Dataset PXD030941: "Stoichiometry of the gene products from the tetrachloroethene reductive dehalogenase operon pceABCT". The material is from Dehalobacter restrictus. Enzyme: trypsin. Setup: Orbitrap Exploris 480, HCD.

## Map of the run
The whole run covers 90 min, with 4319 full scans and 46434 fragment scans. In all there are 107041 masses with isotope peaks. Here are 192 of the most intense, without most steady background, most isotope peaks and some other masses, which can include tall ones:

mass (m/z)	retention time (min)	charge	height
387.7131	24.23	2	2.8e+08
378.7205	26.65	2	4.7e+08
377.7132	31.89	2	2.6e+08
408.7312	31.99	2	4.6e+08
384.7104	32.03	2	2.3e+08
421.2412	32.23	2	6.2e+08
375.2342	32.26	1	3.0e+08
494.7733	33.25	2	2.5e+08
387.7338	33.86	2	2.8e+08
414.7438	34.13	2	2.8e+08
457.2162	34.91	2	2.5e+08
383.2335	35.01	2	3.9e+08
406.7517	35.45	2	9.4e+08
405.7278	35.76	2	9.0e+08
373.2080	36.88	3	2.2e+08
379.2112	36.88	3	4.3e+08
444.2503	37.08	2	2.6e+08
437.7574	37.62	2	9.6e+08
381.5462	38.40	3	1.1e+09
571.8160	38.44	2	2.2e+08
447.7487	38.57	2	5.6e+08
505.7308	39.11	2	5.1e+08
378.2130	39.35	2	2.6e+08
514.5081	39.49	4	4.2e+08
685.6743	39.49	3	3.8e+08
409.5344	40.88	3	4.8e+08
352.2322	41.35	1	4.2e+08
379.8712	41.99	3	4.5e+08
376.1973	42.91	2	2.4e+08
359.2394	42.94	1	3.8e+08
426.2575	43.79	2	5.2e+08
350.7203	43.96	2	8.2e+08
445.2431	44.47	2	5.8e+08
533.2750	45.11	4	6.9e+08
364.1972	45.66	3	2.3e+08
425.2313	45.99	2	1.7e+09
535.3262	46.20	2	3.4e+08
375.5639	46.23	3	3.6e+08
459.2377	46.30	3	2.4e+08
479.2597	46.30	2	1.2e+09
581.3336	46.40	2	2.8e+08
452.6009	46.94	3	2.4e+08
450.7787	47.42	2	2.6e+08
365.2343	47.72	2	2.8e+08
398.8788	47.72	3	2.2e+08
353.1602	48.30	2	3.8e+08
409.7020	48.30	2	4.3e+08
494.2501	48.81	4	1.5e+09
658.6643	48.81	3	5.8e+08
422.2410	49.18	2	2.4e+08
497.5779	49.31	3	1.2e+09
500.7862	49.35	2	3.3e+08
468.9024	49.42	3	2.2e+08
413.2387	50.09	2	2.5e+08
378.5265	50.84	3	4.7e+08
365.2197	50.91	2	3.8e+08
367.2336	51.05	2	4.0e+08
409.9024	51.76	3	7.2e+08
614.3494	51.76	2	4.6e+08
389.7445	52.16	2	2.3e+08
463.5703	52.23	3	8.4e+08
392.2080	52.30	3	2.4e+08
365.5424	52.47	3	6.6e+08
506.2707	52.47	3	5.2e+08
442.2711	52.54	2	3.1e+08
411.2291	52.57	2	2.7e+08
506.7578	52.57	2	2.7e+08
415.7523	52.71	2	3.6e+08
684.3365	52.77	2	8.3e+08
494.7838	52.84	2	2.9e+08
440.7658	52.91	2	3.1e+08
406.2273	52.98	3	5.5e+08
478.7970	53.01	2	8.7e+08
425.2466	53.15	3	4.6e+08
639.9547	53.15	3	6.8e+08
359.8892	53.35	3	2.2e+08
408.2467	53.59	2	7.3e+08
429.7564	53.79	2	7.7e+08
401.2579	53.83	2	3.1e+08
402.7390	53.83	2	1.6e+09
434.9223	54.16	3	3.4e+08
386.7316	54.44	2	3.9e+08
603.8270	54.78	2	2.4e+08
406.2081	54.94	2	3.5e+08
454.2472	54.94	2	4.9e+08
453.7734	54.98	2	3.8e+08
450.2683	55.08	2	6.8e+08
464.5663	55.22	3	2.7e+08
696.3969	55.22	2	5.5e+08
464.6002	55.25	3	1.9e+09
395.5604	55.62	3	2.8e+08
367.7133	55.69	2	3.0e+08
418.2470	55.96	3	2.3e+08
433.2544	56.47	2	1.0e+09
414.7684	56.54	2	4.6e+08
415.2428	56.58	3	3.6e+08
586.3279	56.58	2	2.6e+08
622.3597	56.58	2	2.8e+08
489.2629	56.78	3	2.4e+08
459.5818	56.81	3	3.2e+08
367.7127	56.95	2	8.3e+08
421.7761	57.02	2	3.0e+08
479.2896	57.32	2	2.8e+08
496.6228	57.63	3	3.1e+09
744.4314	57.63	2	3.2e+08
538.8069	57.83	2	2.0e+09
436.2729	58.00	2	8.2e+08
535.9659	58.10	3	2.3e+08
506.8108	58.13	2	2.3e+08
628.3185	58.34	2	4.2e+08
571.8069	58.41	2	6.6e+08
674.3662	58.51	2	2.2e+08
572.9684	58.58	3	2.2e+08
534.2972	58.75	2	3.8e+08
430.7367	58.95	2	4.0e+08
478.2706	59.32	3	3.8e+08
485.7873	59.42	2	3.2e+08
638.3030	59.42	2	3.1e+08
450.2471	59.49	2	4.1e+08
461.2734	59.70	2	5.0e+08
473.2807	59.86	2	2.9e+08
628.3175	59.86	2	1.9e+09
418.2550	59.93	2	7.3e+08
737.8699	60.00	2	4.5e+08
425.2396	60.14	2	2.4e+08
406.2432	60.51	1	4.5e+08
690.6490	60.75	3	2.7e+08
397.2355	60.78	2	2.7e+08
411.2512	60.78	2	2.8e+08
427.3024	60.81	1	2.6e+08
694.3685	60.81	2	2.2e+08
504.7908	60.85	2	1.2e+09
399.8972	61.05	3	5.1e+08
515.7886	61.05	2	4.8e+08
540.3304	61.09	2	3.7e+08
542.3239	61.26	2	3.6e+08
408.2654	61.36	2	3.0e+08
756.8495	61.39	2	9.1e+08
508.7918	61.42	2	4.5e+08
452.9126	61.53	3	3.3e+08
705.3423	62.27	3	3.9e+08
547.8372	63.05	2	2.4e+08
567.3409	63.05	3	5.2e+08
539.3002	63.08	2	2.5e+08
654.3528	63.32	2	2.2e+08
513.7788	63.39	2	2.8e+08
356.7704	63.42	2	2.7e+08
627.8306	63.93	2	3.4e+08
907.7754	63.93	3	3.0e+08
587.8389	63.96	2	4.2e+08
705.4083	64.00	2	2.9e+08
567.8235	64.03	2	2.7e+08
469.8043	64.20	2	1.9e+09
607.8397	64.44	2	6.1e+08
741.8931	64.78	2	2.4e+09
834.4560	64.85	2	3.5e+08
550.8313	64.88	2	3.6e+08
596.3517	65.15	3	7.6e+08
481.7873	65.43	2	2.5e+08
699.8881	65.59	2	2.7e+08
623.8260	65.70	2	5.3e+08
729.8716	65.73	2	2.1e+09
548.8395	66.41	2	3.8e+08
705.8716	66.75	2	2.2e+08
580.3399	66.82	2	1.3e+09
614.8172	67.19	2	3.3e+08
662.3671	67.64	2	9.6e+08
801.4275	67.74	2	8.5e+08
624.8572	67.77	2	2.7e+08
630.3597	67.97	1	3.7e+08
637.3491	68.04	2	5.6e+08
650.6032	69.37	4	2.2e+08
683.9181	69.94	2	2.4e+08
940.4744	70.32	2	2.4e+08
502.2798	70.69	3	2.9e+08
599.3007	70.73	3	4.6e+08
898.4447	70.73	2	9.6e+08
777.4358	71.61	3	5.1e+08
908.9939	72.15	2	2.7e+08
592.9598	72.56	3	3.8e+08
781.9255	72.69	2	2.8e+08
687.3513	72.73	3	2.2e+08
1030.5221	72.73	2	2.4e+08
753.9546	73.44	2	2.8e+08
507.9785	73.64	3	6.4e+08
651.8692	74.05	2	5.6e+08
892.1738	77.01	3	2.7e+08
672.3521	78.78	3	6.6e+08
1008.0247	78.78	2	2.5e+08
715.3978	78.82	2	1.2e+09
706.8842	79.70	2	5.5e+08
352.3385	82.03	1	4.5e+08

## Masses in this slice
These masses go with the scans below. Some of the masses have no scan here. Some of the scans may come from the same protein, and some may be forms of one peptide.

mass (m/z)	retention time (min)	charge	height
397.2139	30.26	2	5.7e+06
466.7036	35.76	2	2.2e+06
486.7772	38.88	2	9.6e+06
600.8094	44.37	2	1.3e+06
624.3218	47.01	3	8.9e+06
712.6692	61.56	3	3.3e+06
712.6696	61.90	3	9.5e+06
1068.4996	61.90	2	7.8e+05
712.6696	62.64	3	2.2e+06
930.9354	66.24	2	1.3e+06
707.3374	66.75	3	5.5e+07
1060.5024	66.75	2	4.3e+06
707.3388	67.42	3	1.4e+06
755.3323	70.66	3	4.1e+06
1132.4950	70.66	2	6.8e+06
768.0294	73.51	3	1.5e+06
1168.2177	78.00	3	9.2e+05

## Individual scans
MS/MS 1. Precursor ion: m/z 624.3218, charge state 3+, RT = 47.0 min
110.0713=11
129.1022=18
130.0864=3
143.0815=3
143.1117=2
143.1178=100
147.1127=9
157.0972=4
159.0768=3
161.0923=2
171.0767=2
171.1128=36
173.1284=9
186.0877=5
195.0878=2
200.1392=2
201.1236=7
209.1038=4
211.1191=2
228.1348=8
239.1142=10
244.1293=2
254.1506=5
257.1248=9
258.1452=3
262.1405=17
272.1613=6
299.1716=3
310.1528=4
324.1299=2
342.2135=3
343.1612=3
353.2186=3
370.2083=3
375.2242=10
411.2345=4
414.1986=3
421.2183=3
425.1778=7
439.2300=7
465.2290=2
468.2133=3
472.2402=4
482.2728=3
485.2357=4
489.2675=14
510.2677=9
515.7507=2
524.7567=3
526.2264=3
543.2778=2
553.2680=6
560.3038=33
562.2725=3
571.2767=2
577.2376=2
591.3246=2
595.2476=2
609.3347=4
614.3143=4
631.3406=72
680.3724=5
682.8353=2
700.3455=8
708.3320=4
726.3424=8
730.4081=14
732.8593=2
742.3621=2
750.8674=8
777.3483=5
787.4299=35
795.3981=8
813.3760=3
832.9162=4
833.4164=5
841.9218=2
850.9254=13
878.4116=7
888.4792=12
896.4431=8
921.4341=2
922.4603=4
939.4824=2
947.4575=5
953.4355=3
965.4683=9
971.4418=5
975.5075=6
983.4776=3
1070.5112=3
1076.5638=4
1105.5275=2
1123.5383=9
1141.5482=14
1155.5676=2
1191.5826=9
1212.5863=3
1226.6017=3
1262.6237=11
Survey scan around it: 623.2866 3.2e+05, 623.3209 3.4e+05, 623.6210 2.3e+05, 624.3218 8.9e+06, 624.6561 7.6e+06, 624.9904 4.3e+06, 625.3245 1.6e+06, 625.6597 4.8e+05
Leading candidate: AVTVTHADTSTGVAANLDK (confidence 99%)
Protein: Aminotransferase class V-fold PLP-dependent enzyme (GQ588_14475, A0A857DK66)
Explained peaks: 147.1127 (y1); 262.1405 (y2); 375.2242 (y3); 489.2675 (y4); 560.3038 (y5); 631.3406 (y6); 730.4081 (y7); 787.4299 (y8); 888.4792 (y9); 975.5075 (y10); 1076.5638 (y11); 1191.5826 (y12); 1262.6237 (y13); 700.3455 (y14++); 750.8674 (y15++); 850.9254 (y17++); 171.1128 (b2); 272.1613 (b3); 609.3347 (b6); 680.3724 (b7); 795.3981 (b8); 896.4431 (b9); 983.4776 (b10); 1141.5482 (b12); 571.2767 (b12++); 129.1022 (y1-H2O); 130.0864 (y1-NH3); 244.1293 (y2-H2O); 472.2402 (y4-NH3); 543.2778 (y5-NH3); 614.3143 (y6-NH3); 841.9218 (y17-H2O++); 254.1506 (b3-H2O); 353.2186 (b4-H2O); 591.3246 (b6-H2O); 965.4683 (b10-H2O); 1123.5383 (b12-H2O); 562.2725 (b12-H2O++); 143.1178 (a2); 143.0815 (internal AA); 157.0972 (internal GV); 159.0768 (internal TG); 173.1284 (internal VT-CO); 186.0877 (internal AN); 200.1392 (internal NL-CO); 201.1236 (internal VT); 209.1038 (internal HA); 211.1191 (internal TH-CO); 228.1348 (internal NL); 239.1142 (internal TH); 257.1248 (internal AAN); 258.1452 (internal TGV); 299.1716 (internal ANL); 310.1528 (internal THA); 324.1299 (internal HAD); 343.1612 (internal NLD); 370.2083 (internal AANL); 414.1986 (internal ANLD); 425.1778 (internal THAD); 439.2300 (internal TVTH); 110.0713 (imm(H))

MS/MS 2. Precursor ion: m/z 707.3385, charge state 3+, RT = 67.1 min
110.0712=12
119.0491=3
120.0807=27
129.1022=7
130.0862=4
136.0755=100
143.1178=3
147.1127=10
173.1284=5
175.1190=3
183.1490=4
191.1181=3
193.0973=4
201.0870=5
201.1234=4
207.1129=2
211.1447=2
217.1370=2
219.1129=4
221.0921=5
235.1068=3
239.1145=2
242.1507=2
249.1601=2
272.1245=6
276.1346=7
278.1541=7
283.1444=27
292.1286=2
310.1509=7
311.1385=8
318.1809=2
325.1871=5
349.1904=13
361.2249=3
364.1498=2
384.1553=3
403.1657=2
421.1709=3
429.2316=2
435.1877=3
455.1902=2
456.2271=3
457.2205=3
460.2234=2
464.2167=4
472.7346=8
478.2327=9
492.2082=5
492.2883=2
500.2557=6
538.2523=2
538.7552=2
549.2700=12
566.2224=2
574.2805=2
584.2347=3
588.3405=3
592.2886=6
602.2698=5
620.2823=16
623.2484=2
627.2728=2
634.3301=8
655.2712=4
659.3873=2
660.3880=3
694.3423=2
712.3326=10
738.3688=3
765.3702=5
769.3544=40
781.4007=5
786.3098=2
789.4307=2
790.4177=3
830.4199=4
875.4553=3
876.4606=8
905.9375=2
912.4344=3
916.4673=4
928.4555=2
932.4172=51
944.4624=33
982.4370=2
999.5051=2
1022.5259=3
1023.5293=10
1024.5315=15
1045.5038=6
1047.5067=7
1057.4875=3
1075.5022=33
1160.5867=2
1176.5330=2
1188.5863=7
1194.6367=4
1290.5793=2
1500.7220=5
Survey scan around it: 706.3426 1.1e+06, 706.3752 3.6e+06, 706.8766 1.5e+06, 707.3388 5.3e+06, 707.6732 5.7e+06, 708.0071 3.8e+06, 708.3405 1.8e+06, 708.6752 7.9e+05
Leading candidate: YFATHPINMIYGYAEAMK (confidence 99%)
Protein: Aminotransferase class V-fold PLP-dependent enzyme (GQ588_14475, A0A857DK66)
Explained peaks: 147.1127 (y1); 278.1541 (y2); 349.1904 (y3); 478.2327 (y4); 549.2700 (y5); 712.3326 (y6); 769.3544 (y7); 932.4172 (y8); 1045.5038 (y9); 1176.5330 (y10); 1290.5793 (y11); 1500.7220 (y13); 311.1385 (b2); 620.2823 (b5); 830.4199 (b7); 944.4624 (b8); 472.7346 (b8++); 1075.5022 (b9); 538.2523 (b9++); 1188.5863 (b10); 129.1022 (y1-H2O); 130.0862 (y1-NH3); 460.2234 (y4-H2O); 602.2698 (b5-H2O); 464.2167 (b8-NH3++); 1057.4875 (b9-H2O); 283.1444 (a2); 592.2886 (a5); 916.4673 (a8); 1047.5067 (a9); 1160.5867 (a10); 183.1490 (internal PI-CO); 193.0973 (internal YG-CO); 201.0870 (internal AE); 207.1129 (internal YA-CO); 211.1447 (internal PI); 221.0921 (internal YG); 235.1068 (internal YA); 239.1145 (internal TH); 272.1245 (internal AEA); 292.1286 (internal GYA); 310.1509 (internal ATH); 325.1871 (internal PIN); 364.1498 (internal YAE); 384.1553 (internal YGY); 403.1657 (internal AEAM); 421.1709 (internal GYAE); 435.1877 (internal YAEA); 455.1902 (internal YGYA); 456.2271 (internal PINM); 457.2205 (internal FATH); 110.0712 (imm(H)); 120.0807 (imm(F)); 136.0755 (imm(Y)); 538.7552 (b9++ iso1)
Likely co-fragmented peptide: FAGIFSEALAQTR, charge 2, m/z 705.87; its peaks: 175.1190 (y1); 219.1129 (b2); 276.1346 (b3); 659.3873 (y6); 875.4553 (y8); 1022.5259 (y9)

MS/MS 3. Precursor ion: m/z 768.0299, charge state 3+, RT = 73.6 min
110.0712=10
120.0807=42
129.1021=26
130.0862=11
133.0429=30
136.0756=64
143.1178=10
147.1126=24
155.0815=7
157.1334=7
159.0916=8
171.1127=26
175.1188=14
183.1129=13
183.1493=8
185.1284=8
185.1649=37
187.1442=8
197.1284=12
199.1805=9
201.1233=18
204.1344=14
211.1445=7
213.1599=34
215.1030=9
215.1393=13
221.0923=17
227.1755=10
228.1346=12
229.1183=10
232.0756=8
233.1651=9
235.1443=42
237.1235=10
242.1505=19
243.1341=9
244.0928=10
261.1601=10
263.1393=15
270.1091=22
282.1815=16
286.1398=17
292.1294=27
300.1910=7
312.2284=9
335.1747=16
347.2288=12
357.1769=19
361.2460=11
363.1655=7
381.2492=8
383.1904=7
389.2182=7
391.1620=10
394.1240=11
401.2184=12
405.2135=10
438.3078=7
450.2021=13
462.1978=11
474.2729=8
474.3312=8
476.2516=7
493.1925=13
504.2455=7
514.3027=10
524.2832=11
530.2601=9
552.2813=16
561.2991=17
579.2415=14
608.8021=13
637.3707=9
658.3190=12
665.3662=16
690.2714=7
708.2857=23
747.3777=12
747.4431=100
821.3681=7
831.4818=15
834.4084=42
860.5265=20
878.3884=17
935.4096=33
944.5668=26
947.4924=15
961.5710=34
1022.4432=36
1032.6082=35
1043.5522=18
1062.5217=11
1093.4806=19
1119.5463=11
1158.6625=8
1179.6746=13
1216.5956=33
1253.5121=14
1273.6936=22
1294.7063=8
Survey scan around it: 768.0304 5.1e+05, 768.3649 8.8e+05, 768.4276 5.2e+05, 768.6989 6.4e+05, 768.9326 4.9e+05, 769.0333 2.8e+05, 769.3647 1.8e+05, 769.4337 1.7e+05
Leading candidate: YGALFILDGVC(+57.02)ASGGLEEDMGK (confidence 99%)
Protein: Aminotransferase class V-fold PLP-dependent enzyme (GQ588_14475, A0A857DK66)
Explained peaks: 147.1126 (y1); 204.1344 (y2); 335.1747 (y3); 450.2021 (y4); 579.2415 (y5); 708.2857 (y6); 821.3681 (y7); 878.3884 (y8); 935.4096 (y9); 1022.4432 (y10); 1093.4806 (y11); 1253.5121 (y12); 221.0923 (b2); 292.1294 (b3); 405.2135 (b4); 552.2813 (b5); 665.3662 (b6); 129.1021 (y1-H2O); 130.0862 (y1-NH3); 690.2714 (y6-H2O); 524.2832 (a5); 637.3707 (a6); 228.1346 (internal GGL); 286.1398 (internal LDG); 389.2182 (internal GALF); 120.0807 (imm(F)); 133.0429 (imm(C(cam))); 136.0756 (imm(Y))
Likely co-fragmented peptide: IGADFATIPFGVLSK, charge 2, m/z 768.43; its peaks: 171.1127 (b2); 242.1505 (b3); 347.2288 (y3); 357.1769 (b4); 504.2455 (b5); 747.4431 (y7); 860.5265 (y8); 961.5710 (y9); 1032.6082 (y10); 1179.6746 (y11); 1294.7063 (y12)

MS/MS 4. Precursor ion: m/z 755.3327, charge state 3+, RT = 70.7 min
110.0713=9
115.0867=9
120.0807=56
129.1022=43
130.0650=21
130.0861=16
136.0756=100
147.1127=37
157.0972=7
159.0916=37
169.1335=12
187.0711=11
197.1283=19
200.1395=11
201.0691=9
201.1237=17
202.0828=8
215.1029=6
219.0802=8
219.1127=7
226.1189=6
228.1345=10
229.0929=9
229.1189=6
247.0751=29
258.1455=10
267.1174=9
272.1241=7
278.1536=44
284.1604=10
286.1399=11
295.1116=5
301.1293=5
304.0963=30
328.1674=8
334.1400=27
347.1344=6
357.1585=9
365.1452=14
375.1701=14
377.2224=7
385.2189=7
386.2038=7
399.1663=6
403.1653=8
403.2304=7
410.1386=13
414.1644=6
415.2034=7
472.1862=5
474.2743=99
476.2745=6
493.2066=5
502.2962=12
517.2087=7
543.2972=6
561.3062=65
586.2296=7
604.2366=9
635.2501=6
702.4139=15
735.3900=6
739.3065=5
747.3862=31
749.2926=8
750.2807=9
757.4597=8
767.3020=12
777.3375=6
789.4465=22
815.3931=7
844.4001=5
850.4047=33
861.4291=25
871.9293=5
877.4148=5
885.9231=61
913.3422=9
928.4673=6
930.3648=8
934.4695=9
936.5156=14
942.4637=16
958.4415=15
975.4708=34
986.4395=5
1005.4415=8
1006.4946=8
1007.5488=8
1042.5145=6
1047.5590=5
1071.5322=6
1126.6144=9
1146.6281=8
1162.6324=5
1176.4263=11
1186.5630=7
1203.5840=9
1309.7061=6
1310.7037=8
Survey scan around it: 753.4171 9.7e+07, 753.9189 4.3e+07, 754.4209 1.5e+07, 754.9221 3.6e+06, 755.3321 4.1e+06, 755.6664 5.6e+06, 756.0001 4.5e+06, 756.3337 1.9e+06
Leading candidate: MDGVNSYYMDINNWSPVMK (confidence 99%)
Protein: Aminotransferase class V-fold PLP-dependent enzyme (GQ588_14475, A0A857DK66)
Explained peaks: 147.1127 (y1); 278.1536 (y2); 377.2224 (y3); 474.2743 (y4); 561.3062 (y5); 747.3862 (y6); 861.4291 (y7); 975.4708 (y8); 1203.5840 (y10); 247.0751 (b2); 304.0963 (b3); 403.1653 (b4); 517.2087 (b5); 604.2366 (b6); 767.3020 (b7); 930.3648 (b8); 1176.4263 (b10); 129.1022 (y1-H2O); 130.0861 (y1-NH3); 543.2972 (y5-H2O); 844.4001 (y7-NH3); 958.4415 (y8-NH3); 1071.5322 (y9-NH3); 1186.5630 (y10-NH3); 586.2296 (b6-H2O); 749.2926 (b7-H2O); 750.2807 (b7-NH3); 913.3422 (b8-NH3); 219.0802 (a2); 375.1701 (a4); 739.3065 (a7); 157.0972 (internal GV); 169.1335 (internal PV-CO); 197.1283 (internal PV); 200.1395 (internal IN-CO); 201.1237 (internal DI-CO); 202.0828 (internal NS); 228.1345 (internal IN); 229.0929 (internal NN); 229.1189 (internal DI); 267.1174 (internal YM-CO); 272.1241 (internal DGV); 284.1604 (internal SPV); 295.1116 (internal YM); 301.1293 (internal NW); 328.1674 (internal PVM); 347.1344 (internal NSY-H2O); 365.1452 (internal NSY); 410.1386 (internal YMD); 414.1644 (internal SYY); 415.2034 (internal SPVM); 136.0756 (imm(Y)); 159.0916 (imm(W))

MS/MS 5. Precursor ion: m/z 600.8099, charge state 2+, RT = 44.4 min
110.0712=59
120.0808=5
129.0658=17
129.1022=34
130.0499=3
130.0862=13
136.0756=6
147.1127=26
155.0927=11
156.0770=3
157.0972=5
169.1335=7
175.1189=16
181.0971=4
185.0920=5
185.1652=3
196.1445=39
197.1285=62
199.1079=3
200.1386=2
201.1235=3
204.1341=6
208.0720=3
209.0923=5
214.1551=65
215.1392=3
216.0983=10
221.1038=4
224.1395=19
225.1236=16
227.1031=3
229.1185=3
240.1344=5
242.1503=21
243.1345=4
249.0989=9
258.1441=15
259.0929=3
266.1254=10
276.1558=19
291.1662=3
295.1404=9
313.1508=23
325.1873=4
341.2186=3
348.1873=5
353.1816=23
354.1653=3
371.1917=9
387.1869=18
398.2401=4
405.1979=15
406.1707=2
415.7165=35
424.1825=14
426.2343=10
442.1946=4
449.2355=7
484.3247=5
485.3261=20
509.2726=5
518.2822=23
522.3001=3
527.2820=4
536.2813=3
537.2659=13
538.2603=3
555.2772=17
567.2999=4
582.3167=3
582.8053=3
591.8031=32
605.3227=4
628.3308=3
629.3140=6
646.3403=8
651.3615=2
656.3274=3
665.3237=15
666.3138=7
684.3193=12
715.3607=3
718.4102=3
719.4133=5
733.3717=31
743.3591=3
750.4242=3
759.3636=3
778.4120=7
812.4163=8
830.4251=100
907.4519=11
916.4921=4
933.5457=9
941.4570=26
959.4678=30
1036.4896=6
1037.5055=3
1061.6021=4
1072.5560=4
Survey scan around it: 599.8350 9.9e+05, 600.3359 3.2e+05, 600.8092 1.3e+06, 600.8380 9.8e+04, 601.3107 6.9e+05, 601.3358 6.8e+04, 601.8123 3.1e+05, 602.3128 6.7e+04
Leading candidate: QIEPSQIEEK (confidence 99%)
Protein: Aminotransferase class V-fold PLP-dependent enzyme (GQ588_14475, A0A857DK66)
Explained peaks: 147.1127 (y1); 276.1558 (y2); 405.1979 (y3); 518.2822 (y4); 646.3403 (y5); 733.3717 (y6); 830.4251 (y7); 415.7165 (y7++); 959.4678 (y8); 1072.5560 (y9); 242.1503 (b2); 371.1917 (b3); 555.2772 (b5); 129.1022 (y1-H2O); 130.0862 (y1-NH3); 258.1441 (y2-H2O); 387.1869 (y3-H2O); 628.3308 (y5-H2O); 629.3140 (y5-NH3); 715.3607 (y6-H2O); 812.4163 (y7-H2O); 941.4570 (y8-H2O); 224.1395 (b2-H2O); 225.1236 (b2-NH3); 353.1816 (b3-H2O); 354.1653 (b3-NH3); 537.2659 (b5-H2O); 665.3237 (b6-H2O); 666.3138 (b6-NH3); 778.4120 (b7-H2O); 907.4519 (b8-H2O); 1036.4896 (b9-H2O); 214.1551 (a2); 527.2820 (a5); 591.8031 (precursor-H2O++); 157.0972 (internal PS-CO); 185.0920 (internal PS); 199.1079 (internal EP-CO); 209.0923 (internal EP-H2O); 215.1392 (internal IE-CO); 216.0983 (internal SQ); 227.1031 (internal EP); 243.1345 (internal IE); 259.0929 (internal EE); 295.1404 (internal PSQ-H2O); 313.1508 (internal PSQ); 426.2343 (internal PSQI); 442.1946 (internal EPSQ); 684.3193 (internal PSQIEE)
Likely co-fragmented peptide: HQTLLGVTGSGK, charge 2, m/z 599.33; its peaks: 204.1341 (y2); 266.1254 (b2); 291.1662 (y3); 348.1873 (y4); 449.2355 (y5); 605.3227 (y7); 718.4102 (y8)

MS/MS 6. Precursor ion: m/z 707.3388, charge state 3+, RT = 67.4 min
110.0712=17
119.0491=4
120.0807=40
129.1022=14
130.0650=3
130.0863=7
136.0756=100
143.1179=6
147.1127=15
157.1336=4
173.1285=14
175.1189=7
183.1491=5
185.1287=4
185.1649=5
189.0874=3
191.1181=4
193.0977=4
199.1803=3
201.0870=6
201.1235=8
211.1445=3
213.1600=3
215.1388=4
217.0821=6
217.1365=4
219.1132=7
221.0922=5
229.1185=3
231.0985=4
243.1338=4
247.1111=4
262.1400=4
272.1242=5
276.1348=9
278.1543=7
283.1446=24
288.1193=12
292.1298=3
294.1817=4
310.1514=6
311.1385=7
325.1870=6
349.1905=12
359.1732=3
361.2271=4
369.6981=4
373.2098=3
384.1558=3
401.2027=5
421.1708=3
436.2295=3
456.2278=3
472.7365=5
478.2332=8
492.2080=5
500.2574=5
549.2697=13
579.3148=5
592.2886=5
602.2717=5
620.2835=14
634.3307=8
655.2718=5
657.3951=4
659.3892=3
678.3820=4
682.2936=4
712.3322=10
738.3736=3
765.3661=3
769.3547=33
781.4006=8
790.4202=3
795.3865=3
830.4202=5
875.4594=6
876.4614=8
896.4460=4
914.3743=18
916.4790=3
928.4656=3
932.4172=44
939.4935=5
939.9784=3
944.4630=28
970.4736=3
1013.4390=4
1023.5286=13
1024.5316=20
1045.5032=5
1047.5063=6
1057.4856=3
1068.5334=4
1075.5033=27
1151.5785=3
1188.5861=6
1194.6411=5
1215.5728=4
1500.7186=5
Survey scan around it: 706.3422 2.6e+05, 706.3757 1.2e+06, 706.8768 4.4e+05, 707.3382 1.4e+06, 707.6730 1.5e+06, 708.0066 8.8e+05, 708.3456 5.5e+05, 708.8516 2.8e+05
The same precursor as scan 2 and at about the same time. The peaks in common include that scan's y3, y4, y5, y6, y7, y8, y9 and y13.
Leading candidate: YFATHPINMIYGYAEAMK (confidence 99%)
Protein: Aminotransferase class V-fold PLP-dependent enzyme (GQ588_14475, A0A857DK66)
Explained peaks: 147.1127 (y1); 278.1543 (y2); 349.1905 (y3); 478.2332 (y4); 549.2697 (y5); 712.3322 (y6); 769.3547 (y7); 932.4172 (y8); 1045.5032 (y9); 1500.7186 (y13); 311.1385 (b2); 620.2835 (b5); 359.1732 (b6++); 830.4202 (b7); 944.4630 (b8); 472.7365 (b8++); 1075.5033 (b9); 1188.5861 (b10); 129.1022 (y1-H2O); 130.0863 (y1-NH3); 602.2717 (b5-H2O); 1057.4856 (b9-H2O); 283.1446 (a2); 592.2886 (a5); 1047.5063 (a9); 183.1491 (internal PI-CO); 191.1181 (internal FA-CO); 193.0977 (internal YG-CO); 201.0870 (internal AE); 211.1445 (internal PI); 219.1132 (internal FA); 221.0922 (internal YG); 272.1242 (internal AEA); 292.1298 (internal GYA); 310.1514 (internal ATH); 325.1870 (internal PIN); 384.1558 (internal YGY); 421.1708 (internal GYAE); 456.2278 (internal PINM); 110.0712 (imm(H)); 120.0807 (imm(F)); 136.0756 (imm(Y))

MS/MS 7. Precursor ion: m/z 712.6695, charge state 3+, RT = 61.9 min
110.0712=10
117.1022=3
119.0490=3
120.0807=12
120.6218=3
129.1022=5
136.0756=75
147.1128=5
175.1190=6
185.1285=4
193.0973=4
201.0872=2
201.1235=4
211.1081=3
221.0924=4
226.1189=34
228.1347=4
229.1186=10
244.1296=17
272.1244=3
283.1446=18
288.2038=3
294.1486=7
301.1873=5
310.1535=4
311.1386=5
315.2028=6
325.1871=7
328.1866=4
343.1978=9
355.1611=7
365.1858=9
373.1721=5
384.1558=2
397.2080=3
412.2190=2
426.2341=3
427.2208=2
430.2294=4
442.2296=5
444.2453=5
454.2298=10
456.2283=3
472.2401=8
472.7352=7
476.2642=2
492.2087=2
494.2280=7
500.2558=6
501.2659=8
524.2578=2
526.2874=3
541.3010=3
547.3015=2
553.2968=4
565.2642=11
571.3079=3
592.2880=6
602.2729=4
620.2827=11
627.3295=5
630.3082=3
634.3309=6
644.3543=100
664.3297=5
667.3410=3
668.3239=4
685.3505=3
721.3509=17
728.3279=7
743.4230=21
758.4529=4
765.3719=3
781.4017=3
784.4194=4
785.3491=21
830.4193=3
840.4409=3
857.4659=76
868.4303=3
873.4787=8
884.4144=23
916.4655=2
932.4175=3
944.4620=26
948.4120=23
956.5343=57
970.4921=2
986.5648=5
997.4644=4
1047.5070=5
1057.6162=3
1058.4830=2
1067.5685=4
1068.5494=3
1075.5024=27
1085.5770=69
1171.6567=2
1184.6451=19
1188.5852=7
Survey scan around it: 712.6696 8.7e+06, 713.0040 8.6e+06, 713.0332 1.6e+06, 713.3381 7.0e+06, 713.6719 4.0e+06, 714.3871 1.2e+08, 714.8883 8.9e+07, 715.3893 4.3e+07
Compared with scan 6, the neutral mass is about 15.99 Da heavier. Shared peaks include that scan's b2, b5, b7, b8, b8++, b9, b10 and y1. Moved by the same mass: that scan's y2 to 294.1486, y3 to 365.1858, y4 to 494.2280, y5 to 565.2642, y6 to 728.3279.
Leading candidate: YFATHPINMIYGYAEAM(+15.99)K (confidence 99%)
Protein: Aminotransferase class V-fold PLP-dependent enzyme (GQ588_14475, A0A857DK66)
Explained peaks: 147.1128 (y1); 294.1486 (y2); 365.1858 (y3); 494.2280 (y4); 565.2642 (y5); 728.3279 (y6); 785.3491 (y7); 948.4120 (y8); 311.1386 (b2); 620.2827 (b5); 830.4193 (b7); 944.4620 (b8); 472.7352 (b8++); 1075.5024 (b9); 1188.5852 (b10); 129.1022 (y1-H2O); 301.1873 (y3-CH4SO); 430.2294 (y4-CH4SO); 501.2659 (y5-CH4SO); 664.3297 (y6-CH4SO); 721.3509 (y7-CH4SO); 884.4144 (y8-CH4SO); 602.2729 (b5-H2O); 1058.4830 (b9-NH3); 283.1446 (a2); 592.2880 (a5); 916.4655 (a8); 1047.5070 (a9); 272.1244 (internal AEA); 310.1535 (internal ATH); 325.1871 (internal PIN); 384.1558 (internal YGY); 456.2283 (internal PINM); 110.0712 (imm(H)); 120.0807 (imm(F)); 136.0756 (imm(Y))

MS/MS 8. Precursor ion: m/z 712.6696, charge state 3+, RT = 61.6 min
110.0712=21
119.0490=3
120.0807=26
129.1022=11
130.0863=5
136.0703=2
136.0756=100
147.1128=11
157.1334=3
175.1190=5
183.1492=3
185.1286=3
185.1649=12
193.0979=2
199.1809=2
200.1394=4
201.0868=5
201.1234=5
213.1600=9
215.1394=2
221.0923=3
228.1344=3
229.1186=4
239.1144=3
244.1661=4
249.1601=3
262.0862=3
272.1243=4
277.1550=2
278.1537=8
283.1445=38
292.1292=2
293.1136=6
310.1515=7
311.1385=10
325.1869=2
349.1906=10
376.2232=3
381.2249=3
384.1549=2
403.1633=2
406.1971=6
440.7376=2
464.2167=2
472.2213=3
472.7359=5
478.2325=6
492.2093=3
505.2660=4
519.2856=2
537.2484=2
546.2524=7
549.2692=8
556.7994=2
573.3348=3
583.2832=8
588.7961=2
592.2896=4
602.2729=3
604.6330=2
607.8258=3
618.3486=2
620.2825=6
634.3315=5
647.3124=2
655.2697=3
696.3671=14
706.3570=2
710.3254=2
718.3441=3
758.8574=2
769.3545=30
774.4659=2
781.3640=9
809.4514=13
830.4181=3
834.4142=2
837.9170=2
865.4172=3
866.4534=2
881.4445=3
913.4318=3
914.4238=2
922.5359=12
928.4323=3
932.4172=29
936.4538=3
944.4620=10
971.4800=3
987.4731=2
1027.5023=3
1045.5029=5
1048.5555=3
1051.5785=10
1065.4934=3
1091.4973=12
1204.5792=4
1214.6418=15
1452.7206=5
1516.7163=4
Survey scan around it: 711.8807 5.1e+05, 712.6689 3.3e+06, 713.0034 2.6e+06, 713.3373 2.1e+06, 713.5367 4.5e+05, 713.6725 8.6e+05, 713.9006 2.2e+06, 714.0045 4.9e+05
Same precursor as scan 7 and at about the same time. A modification may sit on another residue here, which would move the fragments between the two sites. Shared peaks include scan 7's b2, b5, b7, b8, b8++ and y1.
Leading candidate: YFATHPINM(+15.99)IYGYAEAMK (confidence 99%)
Protein: Aminotransferase class V-fold PLP-dependent enzyme (GQ588_14475, A0A857DK66)
Explained peaks: 147.1128 (y1); 278.1537 (y2); 349.1906 (y3); 478.2325 (y4); 549.2692 (y5); 769.3545 (y7); 932.4172 (y8); 1045.5029 (y9); 1516.7163 (y13); 758.8574 (y13++); 913.4318 (y16++); 311.1385 (b2); 620.2825 (b5); 830.4181 (b7); 944.4620 (b8); 472.7359 (b8++); 1091.4973 (b9); 546.2524 (b9++); 1204.5792 (b10); 129.1022 (y1-H2O); 130.0863 (y1-NH3); 1452.7206 (y13-CH4SO); 602.2729 (b5-H2O); 464.2167 (b8-NH3++); 1027.5023 (b9-CH4SO); 537.2484 (b9-H2O++); 283.1445 (a2); 592.2896 (a5); 193.0979 (internal YG-CO); 200.1394 (internal IN-CO); 201.0868 (internal AE); 221.0923 (internal YG); 228.1344 (internal IN); 239.1144 (internal TH); 249.1601 (internal IY-CO); 262.0862 (internal NM(+15.99)); 272.1243 (internal AEA); 277.1550 (internal IY); 292.1292 (internal GYA); 310.1515 (internal ATH); 325.1869 (internal PIN); 384.1549 (internal YGY); 403.1633 (internal AEAM); 472.2213 (internal PINM(+15.99)); 110.0712 (imm(H)); 120.0807 (imm(F)); 136.0756 (imm(Y))

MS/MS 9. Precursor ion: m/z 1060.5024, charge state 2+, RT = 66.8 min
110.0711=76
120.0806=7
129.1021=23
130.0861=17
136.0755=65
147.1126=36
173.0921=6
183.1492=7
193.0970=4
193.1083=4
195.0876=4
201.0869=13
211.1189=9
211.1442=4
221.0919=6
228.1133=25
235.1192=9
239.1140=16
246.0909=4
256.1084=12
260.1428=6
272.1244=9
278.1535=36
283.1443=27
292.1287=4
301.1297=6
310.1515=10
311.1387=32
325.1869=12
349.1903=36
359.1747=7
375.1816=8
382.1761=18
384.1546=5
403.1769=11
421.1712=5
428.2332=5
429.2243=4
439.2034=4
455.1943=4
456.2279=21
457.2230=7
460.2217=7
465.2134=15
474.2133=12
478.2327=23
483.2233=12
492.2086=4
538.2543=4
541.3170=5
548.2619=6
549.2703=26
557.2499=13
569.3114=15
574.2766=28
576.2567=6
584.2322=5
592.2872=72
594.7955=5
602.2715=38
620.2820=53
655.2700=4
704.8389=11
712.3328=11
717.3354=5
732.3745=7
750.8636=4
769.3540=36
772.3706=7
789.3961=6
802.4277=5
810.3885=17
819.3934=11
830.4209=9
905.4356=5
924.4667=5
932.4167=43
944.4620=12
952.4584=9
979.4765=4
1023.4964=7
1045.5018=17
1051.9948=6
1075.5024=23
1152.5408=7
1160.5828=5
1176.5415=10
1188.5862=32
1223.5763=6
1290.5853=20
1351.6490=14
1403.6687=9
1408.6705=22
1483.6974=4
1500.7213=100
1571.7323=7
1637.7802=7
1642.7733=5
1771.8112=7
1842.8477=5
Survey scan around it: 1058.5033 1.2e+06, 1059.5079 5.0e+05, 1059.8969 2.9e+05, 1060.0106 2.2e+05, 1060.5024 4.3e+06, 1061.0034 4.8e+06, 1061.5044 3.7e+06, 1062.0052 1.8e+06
Same neutral mass as scan 2, at another charge and at about the same time. Shared peaks include that scan's y5, y6, y7, y8, y9, y10, y11 and y13.
Leading candidate: YFATHPINMIYGYAEAMK (confidence 99%)
Protein: Aminotransferase class V-fold PLP-dependent enzyme (GQ588_14475, A0A857DK66)
Explained peaks: 147.1126 (y1); 278.1535 (y2); 349.1903 (y3); 478.2327 (y4); 549.2703 (y5); 712.3328 (y6); 769.3540 (y7); 932.4167 (y8); 1045.5018 (y9); 1176.5415 (y10); 1290.5853 (y11); 1403.6687 (y12); 1500.7213 (y13); 750.8636 (y13++); 1637.7802 (y14); 819.3934 (y14++); 905.4356 (y16++); 311.1387 (b2); 382.1761 (b3); 483.2233 (b4); 620.2820 (b5); 717.3354 (b6); 830.4209 (b7); 944.4620 (b8); 1075.5024 (b9); 538.2543 (b9++); 1188.5862 (b10); 594.7955 (b10++); 1351.6490 (b11); 1408.6705 (b12); 704.8389 (b12++); 1571.7323 (b13); 1642.7733 (b14); 1771.8112 (b15); 1842.8477 (b16); 129.1021 (y1-H2O); 130.0861 (y1-NH3); 260.1428 (y2-H2O); 460.2217 (y4-H2O); 1483.6974 (y13-NH3); 810.3885 (y14-H2O++); 465.2134 (b4-H2O); 602.2715 (b5-H2O); 283.1443 (a2); 592.2872 (a5); 802.4277 (a7); 1051.9948 (precursor-NH3++); 173.0921 (internal AT); 183.1492 (internal PI-CO); 193.0970 (internal YG-CO); 201.0869 (internal AE); 211.1189 (internal TH-CO); 211.1442 (internal PI); 221.0919 (internal YG); 235.1192 (internal HP); 239.1140 (internal TH); 246.0909 (internal NM); 272.1244 (internal AEA); 292.1287 (internal GYA); 310.1515 (internal ATH); 325.1869 (internal PIN); 359.1747 (internal INM); 384.1546 (internal YGY); 421.1712 (internal GYAE); 455.1943 (internal YGYA); 456.2279 (internal PINM); 569.3114 (internal PINMI); 732.3745 (internal PINMIY); 110.0711 (imm(H)); 120.0806 (imm(F)); 136.0755 (imm(Y))

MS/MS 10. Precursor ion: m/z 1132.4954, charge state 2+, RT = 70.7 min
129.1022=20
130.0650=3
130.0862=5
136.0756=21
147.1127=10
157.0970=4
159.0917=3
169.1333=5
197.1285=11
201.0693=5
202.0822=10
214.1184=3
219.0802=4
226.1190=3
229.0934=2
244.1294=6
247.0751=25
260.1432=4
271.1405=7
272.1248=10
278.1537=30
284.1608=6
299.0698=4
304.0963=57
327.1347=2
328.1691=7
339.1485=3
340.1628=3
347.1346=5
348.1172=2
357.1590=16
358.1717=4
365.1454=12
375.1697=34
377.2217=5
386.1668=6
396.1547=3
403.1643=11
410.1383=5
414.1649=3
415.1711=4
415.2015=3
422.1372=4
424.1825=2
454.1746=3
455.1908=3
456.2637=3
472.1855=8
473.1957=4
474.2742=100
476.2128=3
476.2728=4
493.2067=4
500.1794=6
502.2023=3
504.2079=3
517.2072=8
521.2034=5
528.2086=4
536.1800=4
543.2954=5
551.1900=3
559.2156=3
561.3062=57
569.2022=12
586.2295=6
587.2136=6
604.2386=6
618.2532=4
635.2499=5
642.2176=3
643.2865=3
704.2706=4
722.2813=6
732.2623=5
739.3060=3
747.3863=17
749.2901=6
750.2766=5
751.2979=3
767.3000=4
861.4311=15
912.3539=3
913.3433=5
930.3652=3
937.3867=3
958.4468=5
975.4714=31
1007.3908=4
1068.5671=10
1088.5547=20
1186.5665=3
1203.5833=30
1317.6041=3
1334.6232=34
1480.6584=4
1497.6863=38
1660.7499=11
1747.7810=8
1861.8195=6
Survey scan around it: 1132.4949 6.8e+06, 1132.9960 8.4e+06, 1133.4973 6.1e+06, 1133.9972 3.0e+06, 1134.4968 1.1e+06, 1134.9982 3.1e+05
Same neutral mass as scan 4, in a different charge state and at about the same time. Recurring here: scan 4's y2, y3, y4, y5, y6, y7, y8 and y10.
Leading candidate: MDGVNSYYMDINNWSPVMK (confidence 99%)
Protein: Aminotransferase class V-fold PLP-dependent enzyme (GQ588_14475, A0A857DK66)
Explained peaks: 147.1127 (y1); 278.1537 (y2); 377.2217 (y3); 474.2742 (y4); 561.3062 (y5); 747.3863 (y6); 861.4311 (y7); 975.4714 (y8); 1088.5547 (y9); 1203.5833 (y10); 1334.6232 (y11); 1497.6863 (y12); 1660.7499 (y13); 1747.7810 (y14); 1861.8195 (y15); 247.0751 (b2); 304.0963 (b3); 403.1643 (b4); 517.2072 (b5); 604.2386 (b6); 767.3000 (b7); 930.3652 (b8); 129.1022 (y1-H2O); 130.0862 (y1-NH3); 260.1432 (y2-H2O); 456.2637 (y4-H2O); 543.2954 (y5-H2O); 958.4468 (y8-NH3); 1186.5665 (y10-NH3); 1317.6041 (y11-NH3); 1480.6584 (y12-NH3); 500.1794 (b5-NH3); 586.2295 (b6-H2O); 587.2136 (b6-NH3); 749.2901 (b7-H2O); 750.2766 (b7-NH3); 912.3539 (b8-H2O); 913.3433 (b8-NH3); 219.0802 (a2); 375.1697 (a4); 739.3060 (a7); 157.0970 (internal GV); 169.1333 (internal PV-CO); 197.1285 (internal PV); 202.0822 (internal NS); 214.1184 (internal VN); 229.0934 (internal NN); 271.1405 (internal GVN); 272.1248 (internal DGV); 284.1608 (internal SPV); 327.1347 (internal YY); 328.1691 (internal PVM); 347.1346 (internal NSY-H2O); 358.1717 (internal GVNS); 365.1454 (internal NSY); 386.1668 (internal DGVN); 396.1547 (internal SYY-H2O); 410.1383 (internal YMD); 414.1649 (internal SYY); 415.1711 (internal NNW); 415.2015 (internal SPVM); 502.2023 (internal NNWS); 528.2086 (internal NSYY); 136.0756 (imm(Y)); 159.0917 (imm(W))

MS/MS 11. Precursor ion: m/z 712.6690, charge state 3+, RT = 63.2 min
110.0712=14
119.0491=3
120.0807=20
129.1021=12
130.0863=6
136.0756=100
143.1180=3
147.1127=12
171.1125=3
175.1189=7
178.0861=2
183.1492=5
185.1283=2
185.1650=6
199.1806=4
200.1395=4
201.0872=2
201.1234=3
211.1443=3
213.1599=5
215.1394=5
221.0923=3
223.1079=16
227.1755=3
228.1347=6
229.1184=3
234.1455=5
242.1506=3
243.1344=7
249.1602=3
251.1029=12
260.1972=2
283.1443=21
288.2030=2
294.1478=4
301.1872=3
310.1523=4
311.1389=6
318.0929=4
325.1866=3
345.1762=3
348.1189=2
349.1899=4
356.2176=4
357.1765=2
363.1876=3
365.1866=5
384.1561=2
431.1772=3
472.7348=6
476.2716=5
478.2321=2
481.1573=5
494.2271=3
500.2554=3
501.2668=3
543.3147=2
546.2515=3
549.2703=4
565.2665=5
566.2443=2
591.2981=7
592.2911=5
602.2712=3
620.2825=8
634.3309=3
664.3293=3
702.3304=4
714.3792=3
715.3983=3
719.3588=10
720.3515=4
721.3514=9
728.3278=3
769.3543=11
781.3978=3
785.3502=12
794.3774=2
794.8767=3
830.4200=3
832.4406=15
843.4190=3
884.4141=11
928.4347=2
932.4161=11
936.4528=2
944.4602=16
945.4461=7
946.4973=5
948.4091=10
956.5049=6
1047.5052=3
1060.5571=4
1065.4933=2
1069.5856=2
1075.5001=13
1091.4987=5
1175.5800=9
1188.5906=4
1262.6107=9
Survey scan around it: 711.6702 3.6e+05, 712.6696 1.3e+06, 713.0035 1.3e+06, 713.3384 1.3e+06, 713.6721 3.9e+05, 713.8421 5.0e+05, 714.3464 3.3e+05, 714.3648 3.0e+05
Same precursor as scan 7. Recurring here: scan 7's y1, y2, y3, y4, y5, y6, y7 and y8.
Leading candidate: YFATHPINMIYGYAEAM(+15.99)K (confidence 99%)
Protein: Aminotransferase class V-fold PLP-dependent enzyme (GQ588_14475, A0A857DK66)
Explained peaks: 147.1127 (y1); 294.1478 (y2); 365.1866 (y3); 494.2271 (y4); 565.2665 (y5); 728.3278 (y6); 785.3502 (y7); 948.4091 (y8); 311.1389 (b2); 620.2825 (b5); 830.4200 (b7); 944.4602 (b8); 472.7348 (b8++); 1075.5001 (b9); 1188.5906 (b10); 129.1021 (y1-H2O); 130.0863 (y1-NH3); 301.1872 (y3-CH4SO); 501.2668 (y5-CH4SO); 664.3293 (y6-CH4SO); 721.3514 (y7-CH4SO); 884.4141 (y8-CH4SO); 602.2712 (b5-H2O); 283.1443 (a2); 592.2911 (a5); 1047.5052 (a9); 183.1492 (internal PI-CO); 200.1395 (internal IN-CO); 201.0872 (internal AE); 211.1443 (internal PI); 221.0923 (internal YG); 228.1347 (internal IN); 310.1523 (internal ATH); 325.1866 (internal PIN); 384.1561 (internal YGY); 110.0712 (imm(H)); 120.0807 (imm(F)); 136.0756 (imm(Y))
Likely co-fragmented peptide: YSDDLLQDIESK, charge 2, m/z 713.34; its peaks: 234.1455 (y2); 251.1029 (b2); 363.1876 (y3); 476.2716 (y4); 481.1573 (b4); 591.2981 (y5); 719.3588 (y6); 832.4406 (y7); 1060.5571 (y9); 1175.5800 (y10); 1262.6107 (y11)

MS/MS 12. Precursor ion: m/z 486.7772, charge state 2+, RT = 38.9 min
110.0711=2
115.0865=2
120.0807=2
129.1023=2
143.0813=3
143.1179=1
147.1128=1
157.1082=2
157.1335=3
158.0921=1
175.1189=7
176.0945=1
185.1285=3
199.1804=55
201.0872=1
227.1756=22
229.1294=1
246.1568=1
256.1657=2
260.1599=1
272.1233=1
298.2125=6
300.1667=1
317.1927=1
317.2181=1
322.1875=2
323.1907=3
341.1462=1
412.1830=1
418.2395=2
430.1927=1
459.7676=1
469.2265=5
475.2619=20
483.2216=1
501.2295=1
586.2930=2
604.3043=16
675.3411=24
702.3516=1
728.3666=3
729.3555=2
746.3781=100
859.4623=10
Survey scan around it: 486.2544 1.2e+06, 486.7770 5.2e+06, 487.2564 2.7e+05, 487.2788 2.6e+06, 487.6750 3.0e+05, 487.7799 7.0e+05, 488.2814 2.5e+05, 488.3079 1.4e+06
Leading candidate: IIAAEGTAAR (confidence 99%)
Protein: Aminotransferase class V-fold PLP-dependent enzyme (GQ588_14475, A0A857DK66)
Explained peaks: 175.1189 (y1); 246.1568 (y2); 317.1927 (y3); 418.2395 (y4); 475.2619 (y5); 604.3043 (y6); 675.3411 (y7); 746.3781 (y8); 859.4623 (y9); 227.1756 (b2); 298.2125 (b3); 157.1082 (y1-H2O); 158.0921 (y1-NH3); 229.1294 (y2-NH3); 300.1667 (y3-NH3); 586.2930 (y6-H2O); 728.3666 (y8-H2O); 729.3555 (y8-NH3); 199.1804 (a2); 115.0865 (internal AA-CO); 143.0813 (internal AA); 157.1335 (internal IA-CO); 185.1285 (internal IA); 201.0872 (internal AE); 256.1657 (internal IAA); 272.1233 (internal AAE)

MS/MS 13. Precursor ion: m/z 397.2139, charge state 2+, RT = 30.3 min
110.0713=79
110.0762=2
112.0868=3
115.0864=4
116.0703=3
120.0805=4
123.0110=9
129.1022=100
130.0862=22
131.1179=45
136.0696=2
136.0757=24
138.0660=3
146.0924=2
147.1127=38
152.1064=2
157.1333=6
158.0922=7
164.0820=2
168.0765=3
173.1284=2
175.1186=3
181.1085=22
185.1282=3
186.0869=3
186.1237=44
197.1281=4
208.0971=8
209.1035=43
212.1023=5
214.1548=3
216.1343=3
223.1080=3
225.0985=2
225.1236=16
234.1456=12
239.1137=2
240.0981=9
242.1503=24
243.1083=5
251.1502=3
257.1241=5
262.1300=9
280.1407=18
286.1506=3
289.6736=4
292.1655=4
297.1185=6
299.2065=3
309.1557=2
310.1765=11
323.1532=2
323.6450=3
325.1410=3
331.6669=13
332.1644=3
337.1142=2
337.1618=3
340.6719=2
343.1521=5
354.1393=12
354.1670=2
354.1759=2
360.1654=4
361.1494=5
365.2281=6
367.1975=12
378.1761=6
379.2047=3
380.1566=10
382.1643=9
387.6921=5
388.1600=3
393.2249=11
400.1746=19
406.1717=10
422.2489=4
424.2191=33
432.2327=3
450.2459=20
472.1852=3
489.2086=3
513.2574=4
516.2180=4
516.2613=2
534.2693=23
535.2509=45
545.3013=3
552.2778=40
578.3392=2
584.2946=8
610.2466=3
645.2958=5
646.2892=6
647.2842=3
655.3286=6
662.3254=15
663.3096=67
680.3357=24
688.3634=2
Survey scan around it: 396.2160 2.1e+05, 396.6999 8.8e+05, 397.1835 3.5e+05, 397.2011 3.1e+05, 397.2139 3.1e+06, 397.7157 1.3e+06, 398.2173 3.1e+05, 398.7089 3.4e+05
Leading candidate: LQQGGYK (confidence 99%)
Protein: Aminotransferase class V-fold PLP-dependent enzyme (GQ588_14475, A0A857DK66)
Explained peaks: 147.1127 (y1); 310.1765 (y2); 367.1975 (y3); 424.2191 (y4); 552.2778 (y5); 680.3357 (y6); 340.6719 (y6++); 242.1503 (b2); 129.1022 (y1-H2O); 130.0862 (y1-NH3); 292.1655 (y2-H2O); 535.2509 (y5-NH3); 663.3096 (y6-NH3); 225.1236 (b2-NH3); 214.1548 (a2); 243.1083 (internal QGG); 406.1717 (internal QGGY); 136.0757 (imm(Y))

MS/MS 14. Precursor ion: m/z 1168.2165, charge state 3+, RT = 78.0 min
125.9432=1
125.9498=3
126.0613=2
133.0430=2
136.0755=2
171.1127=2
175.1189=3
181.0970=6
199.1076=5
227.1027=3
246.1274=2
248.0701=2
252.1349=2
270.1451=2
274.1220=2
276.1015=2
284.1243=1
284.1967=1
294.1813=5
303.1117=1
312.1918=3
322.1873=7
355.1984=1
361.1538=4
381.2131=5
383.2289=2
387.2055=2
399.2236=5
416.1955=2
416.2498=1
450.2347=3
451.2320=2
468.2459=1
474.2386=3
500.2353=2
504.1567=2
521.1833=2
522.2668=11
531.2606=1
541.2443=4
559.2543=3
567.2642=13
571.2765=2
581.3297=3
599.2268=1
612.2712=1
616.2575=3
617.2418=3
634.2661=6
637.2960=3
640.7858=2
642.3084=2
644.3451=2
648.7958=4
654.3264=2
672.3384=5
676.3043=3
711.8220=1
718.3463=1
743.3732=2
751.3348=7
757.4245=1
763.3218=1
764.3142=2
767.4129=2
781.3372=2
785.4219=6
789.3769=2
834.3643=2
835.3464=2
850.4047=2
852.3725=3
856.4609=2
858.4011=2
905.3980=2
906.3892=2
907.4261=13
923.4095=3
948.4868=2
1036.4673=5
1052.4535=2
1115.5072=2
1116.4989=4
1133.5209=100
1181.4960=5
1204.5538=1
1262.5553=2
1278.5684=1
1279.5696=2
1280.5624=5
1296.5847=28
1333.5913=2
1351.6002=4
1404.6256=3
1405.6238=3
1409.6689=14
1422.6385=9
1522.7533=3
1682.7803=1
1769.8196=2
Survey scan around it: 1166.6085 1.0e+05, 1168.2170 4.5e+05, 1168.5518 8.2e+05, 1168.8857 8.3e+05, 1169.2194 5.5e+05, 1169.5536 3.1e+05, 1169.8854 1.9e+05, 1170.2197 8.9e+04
Leading candidate: SMGMNIFAAEEVAAPTLSC(+57.02)ILYPEGVNDAEFR (confidence 99%)
Protein: Aminotransferase class V-fold PLP-dependent enzyme (GQ588_14475, A0A857DK66)
Explained peaks: 175.1189 (y1); 322.1873 (y2); 451.2320 (y3); 522.2668 (y4); 637.2960 (y5); 751.3348 (y6); 850.4047 (y7); 907.4261 (y8); 1036.4673 (y9); 1133.5209 (y10); 567.2642 (y10++); 1296.5847 (y11); 648.7958 (y11++); 1409.6689 (y12); 1522.7533 (y13); 1682.7803 (y14); 1769.8196 (y15); 276.1015 (b3); 521.1833 (b5); 634.2661 (b6); 781.3372 (b7); 852.3725 (b8); 923.4095 (b9); 1052.4535 (b10); 1181.4960 (b11); 1280.5624 (b12); 1351.6002 (b13); 1422.6385 (b14); 1115.5072 (y10-H2O); 1116.4989 (y10-NH3); 1278.5684 (y11-H2O); 1279.5696 (y11-NH3); 504.1567 (b5-NH3); 616.2575 (b6-H2O); 617.2418 (b6-NH3); 763.3218 (b7-H2O); 764.3142 (b7-NH3); 834.3643 (b8-H2O); 835.3464 (b8-NH3); 905.3980 (b9-H2O); 906.3892 (b9-NH3); 1262.5553 (b12-H2O); 1333.5913 (b13-H2O); 1404.6256 (b14-H2O); 1405.6238 (b14-NH3); 171.1127 (internal VA); 181.0970 (internal PT-H2O); 199.1076 (internal PT); 227.1027 (internal PE); 246.1274 (internal C(+57.02)I-CO); 248.0701 (internal SC(+57.02)); 252.1349 (internal APT-H2O); 270.1451 (internal APT); 274.1220 (internal C(+57.02)I); 284.1243 (internal PEG); 294.1813 (internal PTL-H2O); 303.1117 (internal GMN); 312.1918 (internal PTL); 361.1538 (internal LSC(+57.02)); 383.2289 (internal APTL); 387.2055 (internal C(+57.02)IL); 399.2236 (internal PTLS); 416.1955 (internal GMNI); 474.2386 (internal LSC(+57.02)I); 559.2543 (internal PTLSC(+57.02)); 672.3384 (internal PTLSC(+57.02)I); 133.0430 (imm(C(cam))); 136.0755 (imm(Y))

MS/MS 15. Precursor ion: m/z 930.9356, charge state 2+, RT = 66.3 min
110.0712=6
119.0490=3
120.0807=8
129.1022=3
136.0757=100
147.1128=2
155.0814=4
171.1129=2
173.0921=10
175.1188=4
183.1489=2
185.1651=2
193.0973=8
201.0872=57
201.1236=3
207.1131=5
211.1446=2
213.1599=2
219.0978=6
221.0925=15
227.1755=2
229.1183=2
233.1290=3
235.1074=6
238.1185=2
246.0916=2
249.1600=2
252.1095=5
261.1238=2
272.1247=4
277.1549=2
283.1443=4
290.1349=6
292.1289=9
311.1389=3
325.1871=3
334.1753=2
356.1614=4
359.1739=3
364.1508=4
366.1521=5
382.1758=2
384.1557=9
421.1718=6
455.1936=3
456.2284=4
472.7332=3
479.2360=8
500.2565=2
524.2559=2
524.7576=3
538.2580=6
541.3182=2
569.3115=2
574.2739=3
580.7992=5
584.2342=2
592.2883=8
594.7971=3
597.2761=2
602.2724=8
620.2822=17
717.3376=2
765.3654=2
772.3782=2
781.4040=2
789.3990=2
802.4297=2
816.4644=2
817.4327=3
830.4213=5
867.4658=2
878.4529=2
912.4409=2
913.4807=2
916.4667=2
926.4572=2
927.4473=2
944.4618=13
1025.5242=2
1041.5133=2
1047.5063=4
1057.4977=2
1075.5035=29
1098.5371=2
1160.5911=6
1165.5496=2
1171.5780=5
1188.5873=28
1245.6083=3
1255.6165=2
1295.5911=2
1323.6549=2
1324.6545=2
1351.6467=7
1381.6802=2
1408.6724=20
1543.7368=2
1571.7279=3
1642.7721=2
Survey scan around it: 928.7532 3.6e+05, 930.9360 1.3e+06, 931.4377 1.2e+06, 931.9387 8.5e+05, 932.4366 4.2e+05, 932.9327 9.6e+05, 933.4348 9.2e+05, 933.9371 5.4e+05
Against scan 9, this peptide measures about 259.13 Da lighter. Shared peaks include scan 9's b9, b9++, b10, b10++, b11, b12, b13 and b14. Shifted by that mass: that scan's y4 to 219.0978 (y2 here), y5 to 290.1349 (y3 here).
Leading candidate: YFATHPINMIYGYAEA (confidence 99%)
Protein: Aminotransferase class V-fold PLP-dependent enzyme (GQ588_14475, A0A857DK66)
Explained peaks: 219.0978 (y2); 290.1349 (y3); 311.1389 (b2); 382.1758 (b3); 620.2822 (b5); 717.3376 (b6); 830.4213 (b7); 944.4618 (b8); 472.7332 (b8++); 1075.5035 (b9); 538.2580 (b9++); 1188.5873 (b10); 594.7971 (b10++); 1351.6467 (b11); 1408.6724 (b12); 1571.7279 (b13); 1642.7721 (b14); 201.0872 (y2-H2O); 272.1247 (y3-H2O); 602.2724 (b5-H2O); 926.4572 (b8-H2O); 1057.4977 (b9-H2O); 283.1443 (a2); 592.2883 (a5); 802.4297 (a7); 916.4667 (a8); 1047.5063 (a9); 1160.5911 (a10); 1323.6549 (a11); 1543.7368 (a13); 155.0814 (internal AT-H2O); 173.0921 (internal AT); 183.1489 (internal PI-CO); 193.0973 (internal YG-CO); 207.1131 (internal YA-CO); 211.1446 (internal PI); 221.0925 (internal YG); 235.1074 (internal YA); 246.0916 (internal NM); 249.1600 (internal IY-CO); 277.1549 (internal IY); 292.1289 (internal GYA); 325.1871 (internal PIN); 334.1753 (internal IYG); 359.1739 (internal INM); 364.1508 (internal YAE); 384.1557 (internal YGY); 421.1718 (internal GYAE); 455.1936 (internal YGYA); 456.2284 (internal PINM); 569.3115 (internal PINMI); 110.0712 (imm(H)); 120.0807 (imm(F)); 136.0757 (imm(Y)); 1324.6545 (a11 iso1)

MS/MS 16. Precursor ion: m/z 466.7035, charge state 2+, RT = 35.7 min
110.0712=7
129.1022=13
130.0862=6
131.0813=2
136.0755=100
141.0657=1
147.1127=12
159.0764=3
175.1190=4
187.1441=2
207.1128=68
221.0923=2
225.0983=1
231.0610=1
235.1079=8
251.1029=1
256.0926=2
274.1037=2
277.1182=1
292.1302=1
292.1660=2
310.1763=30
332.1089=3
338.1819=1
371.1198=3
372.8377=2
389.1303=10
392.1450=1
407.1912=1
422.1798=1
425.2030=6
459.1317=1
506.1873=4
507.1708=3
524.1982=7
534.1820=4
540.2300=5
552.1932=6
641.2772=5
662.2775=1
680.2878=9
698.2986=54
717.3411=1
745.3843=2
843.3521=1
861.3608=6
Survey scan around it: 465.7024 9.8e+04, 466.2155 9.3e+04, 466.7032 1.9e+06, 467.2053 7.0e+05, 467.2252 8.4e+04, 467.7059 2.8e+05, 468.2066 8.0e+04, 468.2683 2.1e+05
Leading candidate: AYGTDDYK (confidence 99%)
Protein: Aminotransferase class V-fold PLP-dependent enzyme (GQ588_14475, A0A857DK66)
Explained peaks: 147.1127 (y1); 310.1763 (y2); 425.2030 (y3); 540.2300 (y4); 641.2772 (y5); 698.2986 (y6); 861.3608 (y7); 235.1079 (b2); 292.1302 (b3); 129.1022 (y1-H2O); 130.0862 (y1-NH3); 292.1660 (y2-H2O); 407.1912 (y3-H2O); 680.2878 (y6-H2O); 843.3521 (y7-H2O); 422.1798 (y7-H2O++); 207.1128 (a2); 131.0813 (internal GT-CO); 141.0657 (internal GT-H2O); 159.0764 (internal GT); 221.0923 (internal YG); 231.0610 (internal DD); 256.0926 (internal GTD-H2O); 274.1037 (internal GTD); 332.1089 (internal TDD); 389.1303 (internal GTDD); 136.0755 (imm(Y))

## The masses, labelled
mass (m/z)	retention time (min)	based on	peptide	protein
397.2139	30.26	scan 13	LQQGGYK	Aminotransferase class V-fold PLP-dependent enzyme (A0A857DK66)
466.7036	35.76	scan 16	AYGTDDYK	Aminotransferase class V-fold PLP-dependent enzyme (A0A857DK66)
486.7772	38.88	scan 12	IIAAEGTAAR	Aminotransferase class V-fold PLP-dependent enzyme (A0A857DK66)
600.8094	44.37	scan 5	QIEPSQIEEK	Aminotransferase class V-fold PLP-dependent enzyme (A0A857DK66)
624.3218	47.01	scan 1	AVTVTHADTSTGVAANLDK	Aminotransferase class V-fold PLP-dependent enzyme (A0A857DK66)
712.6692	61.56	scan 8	YFATHPINM(+15.99)IYGYAEAMK	Aminotransferase class V-fold PLP-dependent enzyme (A0A857DK66)
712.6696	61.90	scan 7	YFATHPINMIYGYAEAM(+15.99)K	Aminotransferase class V-fold PLP-dependent enzyme (A0A857DK66)
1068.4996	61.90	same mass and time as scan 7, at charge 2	YFATHPINMIYGYAEAM(+15.99)K	Aminotransferase class V-fold PLP-dependent enzyme (A0A857DK66)
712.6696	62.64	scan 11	YFATHPINMIYGYAEAM(+15.99)K	Aminotransferase class V-fold PLP-dependent enzyme (A0A857DK66)
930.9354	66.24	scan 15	YFATHPINMIYGYAEA	Aminotransferase class V-fold PLP-dependent enzyme (A0A857DK66)
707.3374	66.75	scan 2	YFATHPINMIYGYAEAMK	Aminotransferase class V-fold PLP-dependent enzyme (A0A857DK66)
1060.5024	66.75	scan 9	YFATHPINMIYGYAEAMK	Aminotransferase class V-fold PLP-dependent enzyme (A0A857DK66)
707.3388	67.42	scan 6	YFATHPINMIYGYAEAMK	Aminotransferase class V-fold PLP-dependent enzyme (A0A857DK66)
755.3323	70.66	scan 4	MDGVNSYYMDINNWSPVMK	Aminotransferase class V-fold PLP-dependent enzyme (A0A857DK66)
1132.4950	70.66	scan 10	MDGVNSYYMDINNWSPVMK	Aminotransferase class V-fold PLP-dependent enzyme (A0A857DK66)
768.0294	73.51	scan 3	YGALFILDGVC(+57.02)ASGGLEEDMGK	Aminotransferase class V-fold PLP-dependent enzyme (A0A857DK66)
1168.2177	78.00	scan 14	SMGMNIFAAEEVAAPTLSC(+57.02)ILYPEGVNDAEFR	Aminotransferase class V-fold PLP-dependent enzyme (A0A857DK66)

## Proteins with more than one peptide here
- Scans 1, 2, 3, 4, 5, 6, 7, 8, 9, 10, 11, 12, 13, 14, 15 and 16: 10 peptides of Aminotransferase class V-fold PLP-dependent enzyme (GQ588_14475, A0A857DK66). These scans cover residues 114-149, 157-186, 220-238, 243-270 and 287-318 of its 389 residues.